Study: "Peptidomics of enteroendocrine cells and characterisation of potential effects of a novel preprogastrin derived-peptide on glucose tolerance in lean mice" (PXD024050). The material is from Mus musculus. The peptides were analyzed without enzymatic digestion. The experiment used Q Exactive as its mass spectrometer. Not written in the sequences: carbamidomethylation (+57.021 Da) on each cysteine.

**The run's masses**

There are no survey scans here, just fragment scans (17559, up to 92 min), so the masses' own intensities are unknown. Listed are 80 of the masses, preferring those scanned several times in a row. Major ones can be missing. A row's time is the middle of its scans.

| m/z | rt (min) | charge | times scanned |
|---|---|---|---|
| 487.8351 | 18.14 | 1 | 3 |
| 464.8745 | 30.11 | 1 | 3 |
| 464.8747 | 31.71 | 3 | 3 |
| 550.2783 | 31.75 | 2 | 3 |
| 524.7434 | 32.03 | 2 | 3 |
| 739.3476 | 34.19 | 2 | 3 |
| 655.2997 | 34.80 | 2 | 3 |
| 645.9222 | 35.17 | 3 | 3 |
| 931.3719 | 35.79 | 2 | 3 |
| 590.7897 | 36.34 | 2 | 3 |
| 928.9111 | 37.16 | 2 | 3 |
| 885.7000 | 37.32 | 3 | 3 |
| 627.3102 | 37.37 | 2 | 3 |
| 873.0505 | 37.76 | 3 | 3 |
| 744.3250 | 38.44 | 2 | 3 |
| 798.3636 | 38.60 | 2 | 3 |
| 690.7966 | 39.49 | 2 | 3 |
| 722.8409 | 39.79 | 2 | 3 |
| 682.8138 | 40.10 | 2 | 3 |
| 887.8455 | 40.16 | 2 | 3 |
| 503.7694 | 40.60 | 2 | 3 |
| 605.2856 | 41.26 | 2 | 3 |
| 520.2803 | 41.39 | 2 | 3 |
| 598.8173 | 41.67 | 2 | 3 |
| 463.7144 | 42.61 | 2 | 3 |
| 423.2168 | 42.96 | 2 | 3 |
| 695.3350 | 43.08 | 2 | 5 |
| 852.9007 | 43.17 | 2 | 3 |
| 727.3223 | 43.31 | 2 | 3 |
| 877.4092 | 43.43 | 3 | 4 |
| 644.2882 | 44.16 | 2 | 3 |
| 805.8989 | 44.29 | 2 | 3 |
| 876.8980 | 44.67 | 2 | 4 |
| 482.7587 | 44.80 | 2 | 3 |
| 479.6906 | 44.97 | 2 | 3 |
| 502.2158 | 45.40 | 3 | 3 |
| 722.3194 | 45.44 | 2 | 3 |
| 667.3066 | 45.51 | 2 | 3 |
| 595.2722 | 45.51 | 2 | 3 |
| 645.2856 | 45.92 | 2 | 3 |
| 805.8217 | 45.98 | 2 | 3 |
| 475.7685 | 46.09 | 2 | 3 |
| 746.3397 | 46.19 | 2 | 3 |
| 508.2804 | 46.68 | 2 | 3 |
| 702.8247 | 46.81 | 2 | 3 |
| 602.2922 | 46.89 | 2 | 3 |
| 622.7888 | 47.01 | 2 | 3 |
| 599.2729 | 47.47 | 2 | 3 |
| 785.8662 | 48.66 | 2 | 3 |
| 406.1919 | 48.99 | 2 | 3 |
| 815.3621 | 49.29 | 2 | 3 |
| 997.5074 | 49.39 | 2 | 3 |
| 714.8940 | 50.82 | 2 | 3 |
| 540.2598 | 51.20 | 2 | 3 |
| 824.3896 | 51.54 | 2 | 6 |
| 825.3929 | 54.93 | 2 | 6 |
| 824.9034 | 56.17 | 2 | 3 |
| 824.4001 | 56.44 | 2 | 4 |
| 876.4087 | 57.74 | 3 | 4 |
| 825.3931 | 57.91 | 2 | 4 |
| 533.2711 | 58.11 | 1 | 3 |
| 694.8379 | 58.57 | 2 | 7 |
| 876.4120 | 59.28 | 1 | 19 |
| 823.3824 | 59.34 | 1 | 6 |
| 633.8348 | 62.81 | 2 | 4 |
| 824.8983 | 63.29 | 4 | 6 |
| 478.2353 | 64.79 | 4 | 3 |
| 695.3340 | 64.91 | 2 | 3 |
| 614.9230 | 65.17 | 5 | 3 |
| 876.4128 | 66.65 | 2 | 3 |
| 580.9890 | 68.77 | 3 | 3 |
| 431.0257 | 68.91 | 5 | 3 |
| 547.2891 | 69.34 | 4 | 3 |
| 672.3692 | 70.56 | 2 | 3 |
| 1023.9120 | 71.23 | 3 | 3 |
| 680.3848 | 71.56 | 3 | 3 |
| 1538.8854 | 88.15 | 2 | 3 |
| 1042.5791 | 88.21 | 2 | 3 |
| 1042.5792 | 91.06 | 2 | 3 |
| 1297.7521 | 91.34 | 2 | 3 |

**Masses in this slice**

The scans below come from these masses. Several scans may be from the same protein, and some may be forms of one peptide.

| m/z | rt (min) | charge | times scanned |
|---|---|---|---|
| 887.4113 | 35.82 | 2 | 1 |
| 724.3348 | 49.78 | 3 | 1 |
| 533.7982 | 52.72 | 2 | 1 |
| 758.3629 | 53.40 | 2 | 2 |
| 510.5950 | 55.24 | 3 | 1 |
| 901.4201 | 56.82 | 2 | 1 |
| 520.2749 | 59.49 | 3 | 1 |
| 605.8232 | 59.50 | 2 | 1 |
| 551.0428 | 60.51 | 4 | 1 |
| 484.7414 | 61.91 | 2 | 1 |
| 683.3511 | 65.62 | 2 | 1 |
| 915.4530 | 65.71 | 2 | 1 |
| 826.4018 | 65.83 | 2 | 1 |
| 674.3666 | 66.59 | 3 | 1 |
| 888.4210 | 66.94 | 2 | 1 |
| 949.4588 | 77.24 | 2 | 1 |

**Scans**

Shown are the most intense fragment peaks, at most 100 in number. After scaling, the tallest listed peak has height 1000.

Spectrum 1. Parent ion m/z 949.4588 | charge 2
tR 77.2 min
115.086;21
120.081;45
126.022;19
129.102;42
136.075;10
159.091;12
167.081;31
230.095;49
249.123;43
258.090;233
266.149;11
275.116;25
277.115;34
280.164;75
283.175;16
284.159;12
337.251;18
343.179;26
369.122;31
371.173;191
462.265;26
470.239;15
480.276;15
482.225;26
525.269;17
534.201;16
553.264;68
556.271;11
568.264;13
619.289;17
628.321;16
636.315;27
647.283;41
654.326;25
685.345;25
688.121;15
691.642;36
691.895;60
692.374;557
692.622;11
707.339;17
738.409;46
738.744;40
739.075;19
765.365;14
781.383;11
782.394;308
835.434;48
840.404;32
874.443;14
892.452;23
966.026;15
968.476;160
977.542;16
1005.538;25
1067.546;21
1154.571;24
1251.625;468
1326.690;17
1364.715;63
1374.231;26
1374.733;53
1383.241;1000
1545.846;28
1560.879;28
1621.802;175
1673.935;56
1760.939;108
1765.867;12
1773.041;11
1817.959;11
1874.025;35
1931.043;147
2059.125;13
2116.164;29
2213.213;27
Fragment assignments: 628.321: y5+, 685.345: y6+ +G, 782.394: y7+ +P, 968.476: y8+ +W, 1067.546: y9+ +V, 1154.571: y10+ +S, 1251.625: y11+ +P, 1364.715: y12+ +L, 1621.802: y14+ +PC, 277.115: b2+ +FE, 534.201: b4+ +PC, 647.283: b5+ +L, 765.365: y7-NH3+, 249.123: a2+, 619.289: a5+, 266.149: int. PSV-H2O, 284.159: int. PSV, 371.173: int. PCL, 470.239: int. PSVW, 568.264: int. PGPCR, 654.326: int. PCLPSV, 120.081: Imm-F, 159.091: Imm-W
Putative peptide: FEPCLPSVWPGPCRPV
How sure: 0.99
From: Small proline-rich protein 2A1 (Sprr2a1, Q9CQK8)

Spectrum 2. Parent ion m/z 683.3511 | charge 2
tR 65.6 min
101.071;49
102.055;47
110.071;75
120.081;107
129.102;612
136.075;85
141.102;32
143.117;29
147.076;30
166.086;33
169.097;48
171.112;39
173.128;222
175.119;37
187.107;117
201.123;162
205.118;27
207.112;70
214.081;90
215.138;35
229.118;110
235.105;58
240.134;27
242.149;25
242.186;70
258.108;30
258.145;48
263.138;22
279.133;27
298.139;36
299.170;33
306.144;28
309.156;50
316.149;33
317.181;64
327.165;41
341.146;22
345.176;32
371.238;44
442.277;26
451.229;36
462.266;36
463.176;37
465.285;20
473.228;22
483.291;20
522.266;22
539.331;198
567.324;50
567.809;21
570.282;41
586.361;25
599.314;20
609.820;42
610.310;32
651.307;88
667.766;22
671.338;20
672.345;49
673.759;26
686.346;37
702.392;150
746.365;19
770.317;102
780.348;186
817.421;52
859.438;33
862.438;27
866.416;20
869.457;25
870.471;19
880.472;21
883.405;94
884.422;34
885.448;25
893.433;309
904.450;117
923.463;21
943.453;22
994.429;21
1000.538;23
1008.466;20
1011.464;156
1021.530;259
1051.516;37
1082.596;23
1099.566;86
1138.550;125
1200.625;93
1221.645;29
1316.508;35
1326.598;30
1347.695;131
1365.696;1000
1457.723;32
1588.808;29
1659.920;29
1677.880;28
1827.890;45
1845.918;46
Fragment assignments: 166.086: y1+ +F, 522.266: y4+ +RAE, 651.307: y5+ +E, 780.348: y6+ +E, 893.433: y7+ +I, 1021.530: y8+ +K, 567.809: y9++ +L, 1221.645: y10+ +S, 345.176: b4+, 586.361: b6+ +KI, 1000.538: b9+ +EER, 1200.625: b11+ +AE, 214.081: b3-H2O+, 327.165: b4-H2O+, 317.181: a4+, 1365.696: parent+, 102.055: Imm-E, 120.081: Imm-F
Putative peptide: GSSLKIEERAEF
How sure: 0.99
From: Caldesmon 1 (Cald1, E9QA15)
Likely interfering peptide: VESFSDYPPLGR (2+, m/z 683.83): 175.119: y1+, 229.118: b2+, 316.149: b3+, 442.277: y4+, 539.331: y5+, 702.392: y6+, 817.421: y7+, 904.450: y8+, 1051.516: y9+, 1138.550: y10+

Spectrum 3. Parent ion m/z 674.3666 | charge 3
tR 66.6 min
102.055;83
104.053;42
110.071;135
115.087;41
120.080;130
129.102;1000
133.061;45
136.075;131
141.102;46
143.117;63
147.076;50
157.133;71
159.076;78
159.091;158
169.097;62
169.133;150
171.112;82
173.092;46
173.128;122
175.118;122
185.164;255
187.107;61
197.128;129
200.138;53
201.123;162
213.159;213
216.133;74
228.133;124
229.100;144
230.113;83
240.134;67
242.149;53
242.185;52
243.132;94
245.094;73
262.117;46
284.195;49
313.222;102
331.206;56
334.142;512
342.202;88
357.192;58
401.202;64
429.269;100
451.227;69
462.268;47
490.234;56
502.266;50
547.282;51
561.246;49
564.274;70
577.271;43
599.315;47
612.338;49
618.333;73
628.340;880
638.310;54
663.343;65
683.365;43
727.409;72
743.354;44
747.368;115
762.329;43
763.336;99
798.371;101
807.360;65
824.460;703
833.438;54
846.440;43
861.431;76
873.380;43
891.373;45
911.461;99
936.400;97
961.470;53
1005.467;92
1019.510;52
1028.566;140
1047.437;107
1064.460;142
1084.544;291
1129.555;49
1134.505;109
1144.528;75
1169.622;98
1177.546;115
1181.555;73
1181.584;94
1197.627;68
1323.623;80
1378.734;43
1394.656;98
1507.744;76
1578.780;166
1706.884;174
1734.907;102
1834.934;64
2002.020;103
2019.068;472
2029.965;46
Fragment assignments: 175.118: y1+ +R, 331.206: y3+ +GV, 628.340: y6+ +PAE, 727.409: y7+ +V, 824.460: y8+ +P, 1378.734: y14+, 1734.907: y17+ +PMK, 159.076: b2+ +AS, 1084.544: b11+, 1197.627: b12+ +L, 599.315: b12++, 230.113: int. AAS, 240.134: int. PAA, 357.192: int. KPM, 102.055: Imm-E, 104.053: Imm-M
Putative peptide: ASKPMKPAASDLPVPAEGVR
How sure: 0.90
From: Caldesmon 1 (Cald1, E9QA15)

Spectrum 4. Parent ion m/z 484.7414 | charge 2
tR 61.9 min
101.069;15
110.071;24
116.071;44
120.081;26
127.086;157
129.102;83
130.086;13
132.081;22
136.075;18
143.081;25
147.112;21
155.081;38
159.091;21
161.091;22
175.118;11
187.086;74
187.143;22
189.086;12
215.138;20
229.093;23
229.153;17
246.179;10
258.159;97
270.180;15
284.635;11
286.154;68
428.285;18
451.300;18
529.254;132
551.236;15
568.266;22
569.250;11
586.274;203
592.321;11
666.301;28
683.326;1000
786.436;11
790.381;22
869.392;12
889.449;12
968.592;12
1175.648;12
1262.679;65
Fragment assignments: 116.071: y1+ +P, 529.254: y4+ +PCR, 586.274: y5+ +G, 683.326: y6+ +P, 286.154: b2+ +VW, 569.250: y5-NH3+, 666.301: y6-NH3+, 258.159: a2+, 127.086: int. PG-CO, 155.081: int. PG, 568.266: int. PGPCR, 159.091: Imm-W
Putative peptide: VWPGPCRP
How sure: 0.95
From: Small proline-rich protein 2A1 (Sprr2a1, Q9CQK8)

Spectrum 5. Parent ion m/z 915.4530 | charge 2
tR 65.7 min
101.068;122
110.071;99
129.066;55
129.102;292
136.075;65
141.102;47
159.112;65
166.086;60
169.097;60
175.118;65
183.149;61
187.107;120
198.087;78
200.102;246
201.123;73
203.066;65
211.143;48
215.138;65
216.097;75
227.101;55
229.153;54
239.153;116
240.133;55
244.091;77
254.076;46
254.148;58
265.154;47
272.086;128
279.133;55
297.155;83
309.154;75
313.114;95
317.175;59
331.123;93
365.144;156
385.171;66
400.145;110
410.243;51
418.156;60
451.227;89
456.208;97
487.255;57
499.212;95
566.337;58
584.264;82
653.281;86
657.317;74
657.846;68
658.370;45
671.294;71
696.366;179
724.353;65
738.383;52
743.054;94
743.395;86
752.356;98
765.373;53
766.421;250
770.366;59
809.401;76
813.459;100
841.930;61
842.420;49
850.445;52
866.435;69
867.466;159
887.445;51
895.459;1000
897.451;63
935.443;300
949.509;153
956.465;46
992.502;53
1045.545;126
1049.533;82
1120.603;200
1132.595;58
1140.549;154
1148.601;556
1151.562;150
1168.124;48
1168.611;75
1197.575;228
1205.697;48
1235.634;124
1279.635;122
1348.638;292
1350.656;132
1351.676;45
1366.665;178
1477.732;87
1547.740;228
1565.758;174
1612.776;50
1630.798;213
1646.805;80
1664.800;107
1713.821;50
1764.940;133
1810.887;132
Fragment assignments: 166.086: y1+ +F, 265.154: y2+ +V, 935.443: y9+, 1630.798: y15+, 200.102: b2+ +AQ, 297.155: b3+ +P, 410.243: b4+ +L, 566.337: b5+ +R, 766.421: b7+ +AE, 895.459: b8+ +E, 992.502: b9+ +P, 1049.533: b10+ +G, 1148.601: b11+ +V, 1235.634: b12+ +S, 1350.656: b13+ +D, 1565.758: b15+ +QS, 1664.800: b16+ +V, 1612.776: y15-H2O+, 1547.740: b15-H2O+, 1646.805: b16-H2O+, 867.466: a8+, 1120.603: a11+, 254.148: int. PGV, 313.114: int. SDQ-H2O, 331.123: int. SDQ, 418.156: int. SDQS, 456.208: int. PGVSD, 584.264: int. PGVSDQ, 696.366: int. PLRAEE
Putative peptide: AQPLRAEEPGVSDQSVF
How sure: 0.99
From: Lamina-associated polypeptide 2, isoforms alpha/zeta (Tmpo, Q61033)

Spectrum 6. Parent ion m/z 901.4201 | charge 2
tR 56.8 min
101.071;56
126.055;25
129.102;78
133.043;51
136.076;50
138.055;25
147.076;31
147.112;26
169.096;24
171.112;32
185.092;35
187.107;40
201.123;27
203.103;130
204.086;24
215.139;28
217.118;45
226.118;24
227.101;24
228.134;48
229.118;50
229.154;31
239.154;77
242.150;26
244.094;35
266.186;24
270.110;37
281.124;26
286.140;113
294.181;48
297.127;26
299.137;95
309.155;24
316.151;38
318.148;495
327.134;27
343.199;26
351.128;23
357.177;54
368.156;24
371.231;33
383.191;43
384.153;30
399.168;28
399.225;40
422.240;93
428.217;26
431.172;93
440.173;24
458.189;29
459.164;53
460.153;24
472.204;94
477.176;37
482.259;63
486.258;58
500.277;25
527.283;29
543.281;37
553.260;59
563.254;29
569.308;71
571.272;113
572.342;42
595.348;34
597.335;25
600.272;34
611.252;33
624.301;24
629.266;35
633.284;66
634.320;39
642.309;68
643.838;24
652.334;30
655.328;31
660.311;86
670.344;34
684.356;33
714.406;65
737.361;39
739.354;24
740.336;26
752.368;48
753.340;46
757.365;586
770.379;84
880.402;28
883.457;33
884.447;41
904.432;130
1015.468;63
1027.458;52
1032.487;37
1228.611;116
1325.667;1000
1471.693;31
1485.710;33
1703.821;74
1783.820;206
Fragment assignments: 147.112: y1+ +K, 563.254: y4+ +CQQ, 660.311: y5+ +P, 757.365: y6+ +P, 904.432: y7+ +F, 1032.487: y8+ +Q, 1228.611: y10+ +PV, 1325.667: y11+ +P, 1485.710: y12+ +C, 477.176: b4+, 129.102: y1-H2O+, 740.336: y6-NH3+, 1015.468: y8-NH3+, 299.137: b3-H2O+, 459.164: b4-H2O+, 460.153: b4-NH3+, 880.402: b8-H2O+, 1027.458: b9-H2O+, 101.071: a1+, 294.181: int. PPV, 422.240: int. PPVQ, 569.308: int. PPVQF, 133.043: Imm-C(cam)
Putative peptide: QSTCPPVQFPPCQQK
How sure: 0.99
From: Small proline-rich protein 2A1 (Sprr2a1, Q9CQK8)

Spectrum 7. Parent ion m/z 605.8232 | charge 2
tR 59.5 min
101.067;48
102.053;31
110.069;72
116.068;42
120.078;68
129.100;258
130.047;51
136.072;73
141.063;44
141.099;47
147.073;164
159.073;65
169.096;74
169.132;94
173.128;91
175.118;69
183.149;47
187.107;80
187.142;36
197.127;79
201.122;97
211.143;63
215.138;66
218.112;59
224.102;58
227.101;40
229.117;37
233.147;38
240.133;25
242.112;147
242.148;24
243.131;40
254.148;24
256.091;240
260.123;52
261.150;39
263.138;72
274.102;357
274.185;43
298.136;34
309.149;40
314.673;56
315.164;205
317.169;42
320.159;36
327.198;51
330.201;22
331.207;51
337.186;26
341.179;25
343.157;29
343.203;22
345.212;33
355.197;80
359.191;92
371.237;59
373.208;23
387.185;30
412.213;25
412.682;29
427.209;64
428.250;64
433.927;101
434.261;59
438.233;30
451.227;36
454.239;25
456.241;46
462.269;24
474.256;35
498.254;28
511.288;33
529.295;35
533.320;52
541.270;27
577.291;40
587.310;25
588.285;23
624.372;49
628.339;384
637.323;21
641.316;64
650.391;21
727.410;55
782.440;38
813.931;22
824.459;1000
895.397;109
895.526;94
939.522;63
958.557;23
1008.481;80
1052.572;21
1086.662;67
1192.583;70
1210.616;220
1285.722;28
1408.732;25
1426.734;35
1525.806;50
Compared with scan 3, the neutral mass is about 810.45 Da lighter. Recurring here: scan 3's b2+, y1+, y3+, y6+, y7+ and y8+. Shifted by that mass: that scan's b11+ to 274.102 (b3+ here), b12+ to 387.185 (b4+ here).
Fragment assignments: 175.118: y1+ +R, 274.185: y2+ +V, 331.207: y3+ +G, 628.339: y6+ +PAE, 314.673: y6++, 727.410: y7+ +V, 824.459: y8+ +P, 1052.572: y10+ +DL, 159.073: b2+ +AS, 274.102: b3+ +D, 387.185: b4+ +L, 141.063: b2-H2O+, 256.091: b3-H2O+, 359.191: a4+, 298.136: int. PAE
Putative peptide: ASDLPVPAEGVR
How sure: 0.99
From: Caldesmon 1 (Cald1, E9QA15)

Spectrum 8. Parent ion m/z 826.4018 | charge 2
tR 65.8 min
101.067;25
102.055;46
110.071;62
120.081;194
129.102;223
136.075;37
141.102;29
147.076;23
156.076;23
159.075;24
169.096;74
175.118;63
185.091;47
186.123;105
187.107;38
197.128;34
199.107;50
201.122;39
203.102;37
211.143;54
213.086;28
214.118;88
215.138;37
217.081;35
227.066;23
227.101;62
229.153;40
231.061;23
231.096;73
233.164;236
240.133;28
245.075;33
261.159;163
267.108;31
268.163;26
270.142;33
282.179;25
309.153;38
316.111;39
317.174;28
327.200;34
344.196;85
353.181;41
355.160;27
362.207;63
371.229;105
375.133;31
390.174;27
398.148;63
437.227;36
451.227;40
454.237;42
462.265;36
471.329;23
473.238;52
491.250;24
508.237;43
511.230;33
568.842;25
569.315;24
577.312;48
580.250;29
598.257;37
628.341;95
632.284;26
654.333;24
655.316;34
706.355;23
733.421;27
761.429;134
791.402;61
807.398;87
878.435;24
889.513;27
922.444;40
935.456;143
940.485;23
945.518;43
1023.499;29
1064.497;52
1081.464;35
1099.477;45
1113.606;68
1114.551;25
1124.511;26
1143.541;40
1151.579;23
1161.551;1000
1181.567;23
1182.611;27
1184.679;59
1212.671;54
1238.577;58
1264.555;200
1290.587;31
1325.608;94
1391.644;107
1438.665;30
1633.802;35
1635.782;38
Fragment assignments: 175.118: y1+ +R, 577.312: y5+, 706.355: y6+ +E, 807.398: y7+ +T, 878.435: y8+ +A, 935.456: y9+ +G, 1064.497: y10+ +E, 1161.551: y11+ +P, 1290.587: y12+ +E, 1391.644: y13+ +T, 261.159: b2+ +FI, 362.207: b3+ +T, 491.250: b4+ +E, 1143.541: y11-H2O+, 344.196: b3-H2O+, 473.238: b4-H2O+, 233.164: a2+, 355.160: int. PEGA, 102.055: Imm-E, 120.081: Imm-F
Putative peptide: FITEPEGATEMGTLR
How sure: 0.99
From: Cingulin (Cgn, P59242)

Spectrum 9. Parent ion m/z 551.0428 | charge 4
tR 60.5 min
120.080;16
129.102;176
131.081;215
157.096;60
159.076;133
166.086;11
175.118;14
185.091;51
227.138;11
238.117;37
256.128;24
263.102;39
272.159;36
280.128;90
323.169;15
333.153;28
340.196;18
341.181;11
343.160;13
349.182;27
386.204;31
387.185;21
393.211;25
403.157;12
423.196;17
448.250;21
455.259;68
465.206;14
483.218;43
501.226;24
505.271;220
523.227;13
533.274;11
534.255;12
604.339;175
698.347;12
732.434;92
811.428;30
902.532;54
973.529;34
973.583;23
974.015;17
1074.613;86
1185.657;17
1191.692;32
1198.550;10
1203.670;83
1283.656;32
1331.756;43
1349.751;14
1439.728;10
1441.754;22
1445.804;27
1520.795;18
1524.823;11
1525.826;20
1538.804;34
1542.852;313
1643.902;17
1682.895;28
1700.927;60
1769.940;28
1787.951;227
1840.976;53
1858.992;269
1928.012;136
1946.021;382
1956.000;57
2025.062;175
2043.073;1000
Fragment assignments: 175.118: y1+ +R, 349.182: y3+ +SS, 448.250: y4+ +V, 505.271: y5+ +G, 604.339: y6+ +V, 732.434: y7+ +K, 902.532: y9+ +GL, 973.583: y10+ +A, 1074.613: y11+ +T, 1203.670: y12+ +E, 1331.756: y13+ +K, 1445.804: y14+ +N, 1542.852: y15+ +P, 1643.902: y16+ +T, 1700.927: y17+ +G, 1787.951: y18+ +S, 1858.992: y19+ +A, 1946.021: y20+ +S, 2043.073: y21+ +P, 159.076: b2+ +SA, 256.128: b3+ +P, 343.160: b4+ +S, 501.226: b6+ +AS, 533.274: b17+++, 1185.657: y12-H2O+, 1525.826: y15-NH3+, 1769.940: y18-H2O+, 1840.976: y19-H2O+, 1928.012: y20-H2O+, 2025.062: y21-H2O+, 238.117: b3-H2O+, 483.218: b6-H2O+, 131.081: a2+, 129.102: int. VG-CO, 157.096: int. VG, 185.091: int. PS, 340.196: int. PNK
Putative peptide: SAPSASGTPNKETAGLKVGVSSR
How sure: 0.99
From: Caldesmon 1 (Cald1, E9QA15)

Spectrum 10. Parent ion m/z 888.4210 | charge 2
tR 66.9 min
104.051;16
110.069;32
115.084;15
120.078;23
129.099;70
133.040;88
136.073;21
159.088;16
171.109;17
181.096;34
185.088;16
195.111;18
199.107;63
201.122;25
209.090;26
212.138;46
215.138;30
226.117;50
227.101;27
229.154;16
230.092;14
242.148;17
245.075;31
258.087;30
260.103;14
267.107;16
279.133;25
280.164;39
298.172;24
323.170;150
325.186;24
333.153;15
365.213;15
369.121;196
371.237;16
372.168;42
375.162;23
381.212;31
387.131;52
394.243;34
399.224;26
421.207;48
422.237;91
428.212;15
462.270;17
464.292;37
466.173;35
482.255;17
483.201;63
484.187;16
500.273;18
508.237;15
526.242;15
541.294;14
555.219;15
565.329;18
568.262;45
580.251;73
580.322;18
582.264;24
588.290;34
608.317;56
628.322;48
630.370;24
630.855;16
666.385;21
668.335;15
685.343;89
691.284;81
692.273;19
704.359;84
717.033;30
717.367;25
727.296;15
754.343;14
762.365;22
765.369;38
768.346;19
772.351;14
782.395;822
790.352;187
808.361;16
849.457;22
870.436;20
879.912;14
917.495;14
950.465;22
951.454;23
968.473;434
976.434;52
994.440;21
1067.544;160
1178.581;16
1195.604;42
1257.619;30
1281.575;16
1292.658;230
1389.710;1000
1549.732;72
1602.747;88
Fragment assignments: 215.138: y2+ +PV, 371.237: y3+ +R, 628.322: y5+ +PC, 685.343: y6+ +G, 782.395: y7+ +P, 968.473: y8+ +W, 1067.544: y9+ +V, 1195.604: y10+ +Q, 1292.658: y11+ +P, 1389.710: y12+ +P, 1549.732: y13+ +C, 227.101: b2+ +EP, 387.131: b3+ +C, 484.187: b4+ +P, 808.361: b7+ +PQV, 994.440: b8+ +W, 765.369: y7-NH3+, 951.454: y8-NH3+, 1178.581: y10-NH3+, 209.090: b2-H2O+, 369.121: b3-H2O+, 466.173: b4-H2O+, 691.284: b6-H2O+, 692.273: b6-NH3+, 790.352: b7-H2O+, 976.434: b8-H2O+, 772.351: b13-H2O++, 199.107: a2+, 879.912: parent-NH3++, 195.111: int. PP, 226.117: int. PQ, 258.087: int. PC, 323.170: int. PPQ, 325.186: int. PQV, 422.237: int. PPQV, 483.201: int. CPPQ, 568.262: int. PGPCR, 580.251: int. PCPPQ, 608.317: int. PPQVW
Putative peptide: EPCPPQVWPGPCRPV
How sure: 0.99
From: Small proline-rich protein 2A1 (Sprr2a1, Q9CQK8)

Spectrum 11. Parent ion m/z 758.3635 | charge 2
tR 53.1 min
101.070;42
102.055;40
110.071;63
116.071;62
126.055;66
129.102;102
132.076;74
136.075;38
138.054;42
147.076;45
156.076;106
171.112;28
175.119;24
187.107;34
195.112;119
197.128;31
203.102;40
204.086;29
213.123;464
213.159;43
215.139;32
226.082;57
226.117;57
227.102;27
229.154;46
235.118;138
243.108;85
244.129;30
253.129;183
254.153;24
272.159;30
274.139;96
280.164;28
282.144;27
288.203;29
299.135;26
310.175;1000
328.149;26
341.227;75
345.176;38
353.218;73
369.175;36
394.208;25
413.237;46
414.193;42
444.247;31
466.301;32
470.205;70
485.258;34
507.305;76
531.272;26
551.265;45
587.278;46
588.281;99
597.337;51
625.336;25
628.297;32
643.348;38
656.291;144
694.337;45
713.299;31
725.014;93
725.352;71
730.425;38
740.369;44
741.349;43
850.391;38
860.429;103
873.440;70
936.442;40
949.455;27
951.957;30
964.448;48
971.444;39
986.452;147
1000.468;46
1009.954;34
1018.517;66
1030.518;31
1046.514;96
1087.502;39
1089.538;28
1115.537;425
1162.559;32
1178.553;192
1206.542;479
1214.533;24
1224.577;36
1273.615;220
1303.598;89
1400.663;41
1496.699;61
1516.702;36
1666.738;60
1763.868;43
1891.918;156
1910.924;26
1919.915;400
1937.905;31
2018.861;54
Fragment assignments: 116.071: y1+ +P, 213.123: y2+ +P, 310.175: y3+ +P, 470.205: y4+ +C, 860.429: y8+, 1273.615: y11+ +PCR, 243.108: b2+ +NQ, 656.291: b5+ +PCR, 850.391: b7+ +PP, 1046.514: b9+ +PV, 1206.542: b10+ +C, 1303.598: b11+ +P, 1400.663: b12+ +P, 195.112: y2-H2O+, 226.082: b2-NH3+, 628.297: a5+, 1018.517: a9+, 1178.553: a10+, 414.193: int. PCR, 551.265: int. PPPVC, 101.070: Imm-Q
Putative peptide: NQPCRPPPVCPPP
How sure: 0.99
From: Small proline-rich protein 2A1 (Sprr2a1, Q9CQK8)

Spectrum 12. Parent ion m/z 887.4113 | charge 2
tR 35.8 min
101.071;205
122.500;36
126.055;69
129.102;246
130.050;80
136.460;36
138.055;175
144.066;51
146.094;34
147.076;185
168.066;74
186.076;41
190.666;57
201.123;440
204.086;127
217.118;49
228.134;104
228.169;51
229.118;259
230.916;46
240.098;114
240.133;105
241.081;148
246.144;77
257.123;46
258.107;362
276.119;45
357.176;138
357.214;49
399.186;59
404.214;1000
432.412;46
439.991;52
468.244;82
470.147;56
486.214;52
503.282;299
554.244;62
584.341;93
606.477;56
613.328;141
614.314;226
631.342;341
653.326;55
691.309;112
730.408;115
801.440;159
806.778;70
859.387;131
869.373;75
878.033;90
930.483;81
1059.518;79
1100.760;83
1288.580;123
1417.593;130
Fragment assignments: 147.076: y1+ +Q, 276.119: y2+ +E, 404.214: y3+ +K, 503.282: y4+ +V, 631.342: y5+ +Q, 730.408: y6+ +V, 801.440: y7+ +A, 930.483: y8+ +E, 1059.518: y9+ +E, 1288.580: y11+ +ND, 229.118: b2+ +DI, 357.176: b3+ +Q, 486.214: b4+ +E, 130.050: y1-NH3+, 258.107: y2-H2O+, 613.328: y5-H2O+, 614.314: y5-NH3+, 201.123: a2+, 228.134: int. VQ, 228.169: int. VK, 357.214: int. VKE, 101.071: Imm-Q
Putative peptide: DIQENDEEAVQVKEQ
How sure: 0.99
From: 26S proteasome non-ATPase regulatory subunit 11 (Psmd11, Q8BG32)

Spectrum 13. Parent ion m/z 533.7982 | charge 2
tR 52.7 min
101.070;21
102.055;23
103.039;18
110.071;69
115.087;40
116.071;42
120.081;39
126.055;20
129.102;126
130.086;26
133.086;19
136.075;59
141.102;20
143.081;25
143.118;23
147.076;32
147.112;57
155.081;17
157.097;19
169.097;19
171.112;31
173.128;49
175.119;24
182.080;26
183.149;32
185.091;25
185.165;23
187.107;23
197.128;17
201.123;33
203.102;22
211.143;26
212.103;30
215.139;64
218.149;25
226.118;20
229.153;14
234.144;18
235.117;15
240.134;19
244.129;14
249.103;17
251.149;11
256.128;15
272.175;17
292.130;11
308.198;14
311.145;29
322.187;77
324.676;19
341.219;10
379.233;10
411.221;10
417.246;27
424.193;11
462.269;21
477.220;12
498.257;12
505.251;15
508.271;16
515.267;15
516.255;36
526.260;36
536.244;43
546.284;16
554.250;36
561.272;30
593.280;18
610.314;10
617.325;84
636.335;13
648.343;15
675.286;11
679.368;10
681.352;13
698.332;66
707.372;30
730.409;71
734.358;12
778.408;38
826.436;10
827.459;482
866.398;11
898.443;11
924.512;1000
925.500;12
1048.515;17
Fragment assignments: 147.112: y1+ +K, 218.149: y2+ +A, 417.246: y5+ +AGA, 546.284: y6+ +E, 617.325: y7+ +A, 730.409: y8+ +L, 827.459: y9+ +P, 924.512: y10+ +P, 143.081: b2+ +AA, 240.134: b3+ +P, 778.408: b9+, 129.102: y1-H2O+, 130.086: y1-NH3+, 201.123: y2-NH3+, 115.087: a2+, 141.102: int. AP-CO, 169.097: int. AP, 183.149: int. PL-CO, 211.143: int. PL, 308.198: int. PPL, 379.233: int. APPL, 411.221: int. PLAE, 102.055: Imm-E
Putative peptide: AAPPLAEAGAAK
How sure: 0.99
From: Dihydrolipoyllysine-residue succinyltransferase component of 2-oxoglutarate dehydrogenase complex, mitochondrial (Dlst, Q9D2G2)

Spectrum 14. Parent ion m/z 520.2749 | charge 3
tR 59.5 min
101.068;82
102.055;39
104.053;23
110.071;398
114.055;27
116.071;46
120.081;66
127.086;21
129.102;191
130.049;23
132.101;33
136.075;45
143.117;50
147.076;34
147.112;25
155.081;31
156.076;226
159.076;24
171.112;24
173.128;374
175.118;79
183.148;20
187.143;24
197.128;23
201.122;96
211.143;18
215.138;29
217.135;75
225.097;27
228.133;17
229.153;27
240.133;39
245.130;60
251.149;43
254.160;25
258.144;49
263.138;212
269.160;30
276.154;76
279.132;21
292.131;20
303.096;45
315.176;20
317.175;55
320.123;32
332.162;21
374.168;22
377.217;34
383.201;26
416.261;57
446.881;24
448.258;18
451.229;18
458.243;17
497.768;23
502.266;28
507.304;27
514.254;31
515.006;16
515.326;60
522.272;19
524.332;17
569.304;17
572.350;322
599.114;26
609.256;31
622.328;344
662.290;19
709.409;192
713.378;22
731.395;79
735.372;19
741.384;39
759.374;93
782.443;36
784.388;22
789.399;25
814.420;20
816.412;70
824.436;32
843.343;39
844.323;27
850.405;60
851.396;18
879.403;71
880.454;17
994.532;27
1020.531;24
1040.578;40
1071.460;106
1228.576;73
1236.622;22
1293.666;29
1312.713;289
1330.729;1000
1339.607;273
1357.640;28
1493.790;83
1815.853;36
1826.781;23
Fragment assignments: 175.118: y1+ +R, 416.261: y3+ +QI, 515.326: y4+ +V, 572.350: y5+ +G, 709.409: y6+ +H, 824.436: y7+ +D, 1330.729: y12+, 114.055: b1+ +(+42.01)-A, 735.372: b7+, 850.405: b8+ +D, 502.266: y9-NH3++, 1312.713: y12-H2O+, 507.304: int. PRGPV, 622.328: int. PRGPVD, 110.071: Imm-H
Putative peptide: (+42.01)-ADPRGPVDHGVQIR
How sure: 0.99
From: Cingulin (Cgn, P59242)

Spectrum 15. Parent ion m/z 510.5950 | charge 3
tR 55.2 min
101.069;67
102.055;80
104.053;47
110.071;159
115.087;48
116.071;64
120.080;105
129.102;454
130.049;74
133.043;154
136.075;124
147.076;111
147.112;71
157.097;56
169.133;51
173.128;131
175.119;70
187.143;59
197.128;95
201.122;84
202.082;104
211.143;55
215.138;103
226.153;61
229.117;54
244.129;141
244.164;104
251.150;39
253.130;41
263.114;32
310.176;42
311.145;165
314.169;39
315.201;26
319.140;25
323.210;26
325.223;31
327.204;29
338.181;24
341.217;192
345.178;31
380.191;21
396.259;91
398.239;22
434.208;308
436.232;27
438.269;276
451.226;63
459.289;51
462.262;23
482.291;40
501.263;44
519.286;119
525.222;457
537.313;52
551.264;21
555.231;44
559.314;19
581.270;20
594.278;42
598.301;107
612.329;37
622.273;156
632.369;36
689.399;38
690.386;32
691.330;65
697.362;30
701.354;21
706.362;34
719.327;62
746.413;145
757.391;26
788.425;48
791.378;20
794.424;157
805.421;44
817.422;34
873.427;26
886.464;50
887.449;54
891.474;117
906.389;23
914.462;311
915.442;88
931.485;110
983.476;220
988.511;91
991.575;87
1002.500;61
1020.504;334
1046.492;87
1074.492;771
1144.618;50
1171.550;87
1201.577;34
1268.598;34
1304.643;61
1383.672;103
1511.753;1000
Fragment assignments: 147.112: y1+ +K, 244.164: y2+ +P, 341.217: y3+ +P, 438.269: y4+ +P, 598.301: y5+ +C, 697.362: y6+ +V, 794.424: y7+ +P, 891.474: y8+ +P, 988.511: y9+ +P, 1144.618: y10+ +R, 1304.643: y11+ +C, 701.354: y12++ +P, 1383.672: b12+, 129.102: y1-H2O+, 226.153: y2-H2O+, 581.270: y5-NH3+, 525.222: b4-NH3+, 263.114: b4-NH3++, 622.273: b5-NH3+, 311.145: b5-H2O++, 719.327: b6-NH3+, 914.462: b8-H2O+, 915.442: b8-NH3+, 1074.492: b9-H2O+, 1171.550: b10-H2O+, 1268.598: b11-H2O+, 101.069: a1+, 551.264: int. PPPVC, 133.043: Imm-C(cam)
Putative peptide: QPCRPPPVCPPPK
How sure: 0.99
From: Small proline-rich protein 2A1 (Sprr2a1, Q9CQK8)

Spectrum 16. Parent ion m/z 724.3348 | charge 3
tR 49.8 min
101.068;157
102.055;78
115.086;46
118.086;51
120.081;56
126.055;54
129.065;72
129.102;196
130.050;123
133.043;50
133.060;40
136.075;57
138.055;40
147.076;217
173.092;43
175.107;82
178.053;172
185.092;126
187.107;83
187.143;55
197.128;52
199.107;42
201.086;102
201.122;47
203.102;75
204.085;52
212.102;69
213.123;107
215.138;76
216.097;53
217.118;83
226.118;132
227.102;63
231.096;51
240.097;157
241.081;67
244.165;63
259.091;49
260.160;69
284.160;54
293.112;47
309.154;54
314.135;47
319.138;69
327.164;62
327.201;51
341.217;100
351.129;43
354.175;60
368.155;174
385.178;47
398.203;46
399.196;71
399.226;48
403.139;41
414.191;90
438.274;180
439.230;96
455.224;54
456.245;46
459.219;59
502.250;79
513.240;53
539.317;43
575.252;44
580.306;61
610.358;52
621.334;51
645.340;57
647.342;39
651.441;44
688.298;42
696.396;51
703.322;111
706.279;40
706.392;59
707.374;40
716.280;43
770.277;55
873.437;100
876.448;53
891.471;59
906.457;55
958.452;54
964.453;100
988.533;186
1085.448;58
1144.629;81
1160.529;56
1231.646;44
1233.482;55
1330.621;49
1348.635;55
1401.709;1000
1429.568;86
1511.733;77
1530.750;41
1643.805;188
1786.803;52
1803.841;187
Against scan 15, this peptide measures about 641.22 Da heavier. The peaks in common include that scan's y2+, y3+, y4+, y8+, y9+ and y10+.
Fragment assignments: 244.165: y2+ +PK, 341.217: y3+ +P, 438.274: y4+ +P, 891.471: y8+, 988.533: y9+ +P, 1144.629: y10+ +R, 1401.709: y12+ +PC, 1643.805: y14+ +NQ, 1803.841: y15+ +C, 240.097: b2+ +(-17.03)-QQ, 368.155: b3+ +Q, 129.102: y1-H2O+, 1786.803: y15-NH3+, 351.129: b3-NH3+, 212.102: a2+, 403.139: int. QCN, 414.191: int. PCR, 133.043: Imm-C(cam)
Putative peptide: (-17.03)-QQQCNQPCRPPPVCPPPK
How sure: 0.99
From: Small proline-rich protein 2A1 (Sprr2a1, Q9CQK8)

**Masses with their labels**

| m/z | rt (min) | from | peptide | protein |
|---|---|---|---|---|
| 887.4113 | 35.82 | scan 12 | DIQENDEEAVQVKEQ | Psmd11 |
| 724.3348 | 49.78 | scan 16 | (-17.03)-QQQCNQPCRPPPVCPPPK | Sprr2a1 |
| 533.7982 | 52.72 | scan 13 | AAPPLAEAGAAK | Dlst |
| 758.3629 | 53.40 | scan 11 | NQPCRPPPVCPPP | Sprr2a1 |
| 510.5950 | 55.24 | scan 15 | QPCRPPPVCPPPK | Sprr2a1 |
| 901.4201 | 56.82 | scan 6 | QSTCPPVQFPPCQQK | Sprr2a1 |
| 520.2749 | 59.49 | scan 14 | (+42.01)-ADPRGPVDHGVQIR | Cgn |
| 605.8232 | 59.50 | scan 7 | ASDLPVPAEGVR | Cald1 |
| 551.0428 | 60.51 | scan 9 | SAPSASGTPNKETAGLKVGVSSR | Cald1 |
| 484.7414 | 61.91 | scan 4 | VWPGPCRP | Sprr2a1 |
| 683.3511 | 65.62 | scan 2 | GSSLKIEERAEF | Cald1 |
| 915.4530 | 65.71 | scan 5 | AQPLRAEEPGVSDQSVF | Tmpo |
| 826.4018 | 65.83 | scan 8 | FITEPEGATEMGTLR | Cgn |
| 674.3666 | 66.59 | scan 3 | ASKPMKPAASDLPVPAEGVR | Cald1 |
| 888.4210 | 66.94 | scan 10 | EPCPPQVWPGPCRPV | Sprr2a1 |
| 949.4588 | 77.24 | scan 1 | FEPCLPSVWPGPCRPV | Sprr2a1 |

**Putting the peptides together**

- Scans 1, 4, 6, 10, 11, 15 and 16: 7 peptides of Small proline-rich protein 2A1 (Sprr2a1, Q9CQK8). These scans cover residues 5-22, 25-39, 42-57 and 69-83 of its 83 residues.
- Scans 2, 3, 7 and 9: 4 peptides of Caldesmon 1 (Cald1, E9QA15). These scans cover residues 617-628, 666-685 and 698-720 of its 768 residues.
- Scans 8 and 14: 2 peptides of Cingulin (Cgn, P59242). These scans cover residues 2-30 of its 1191 residues.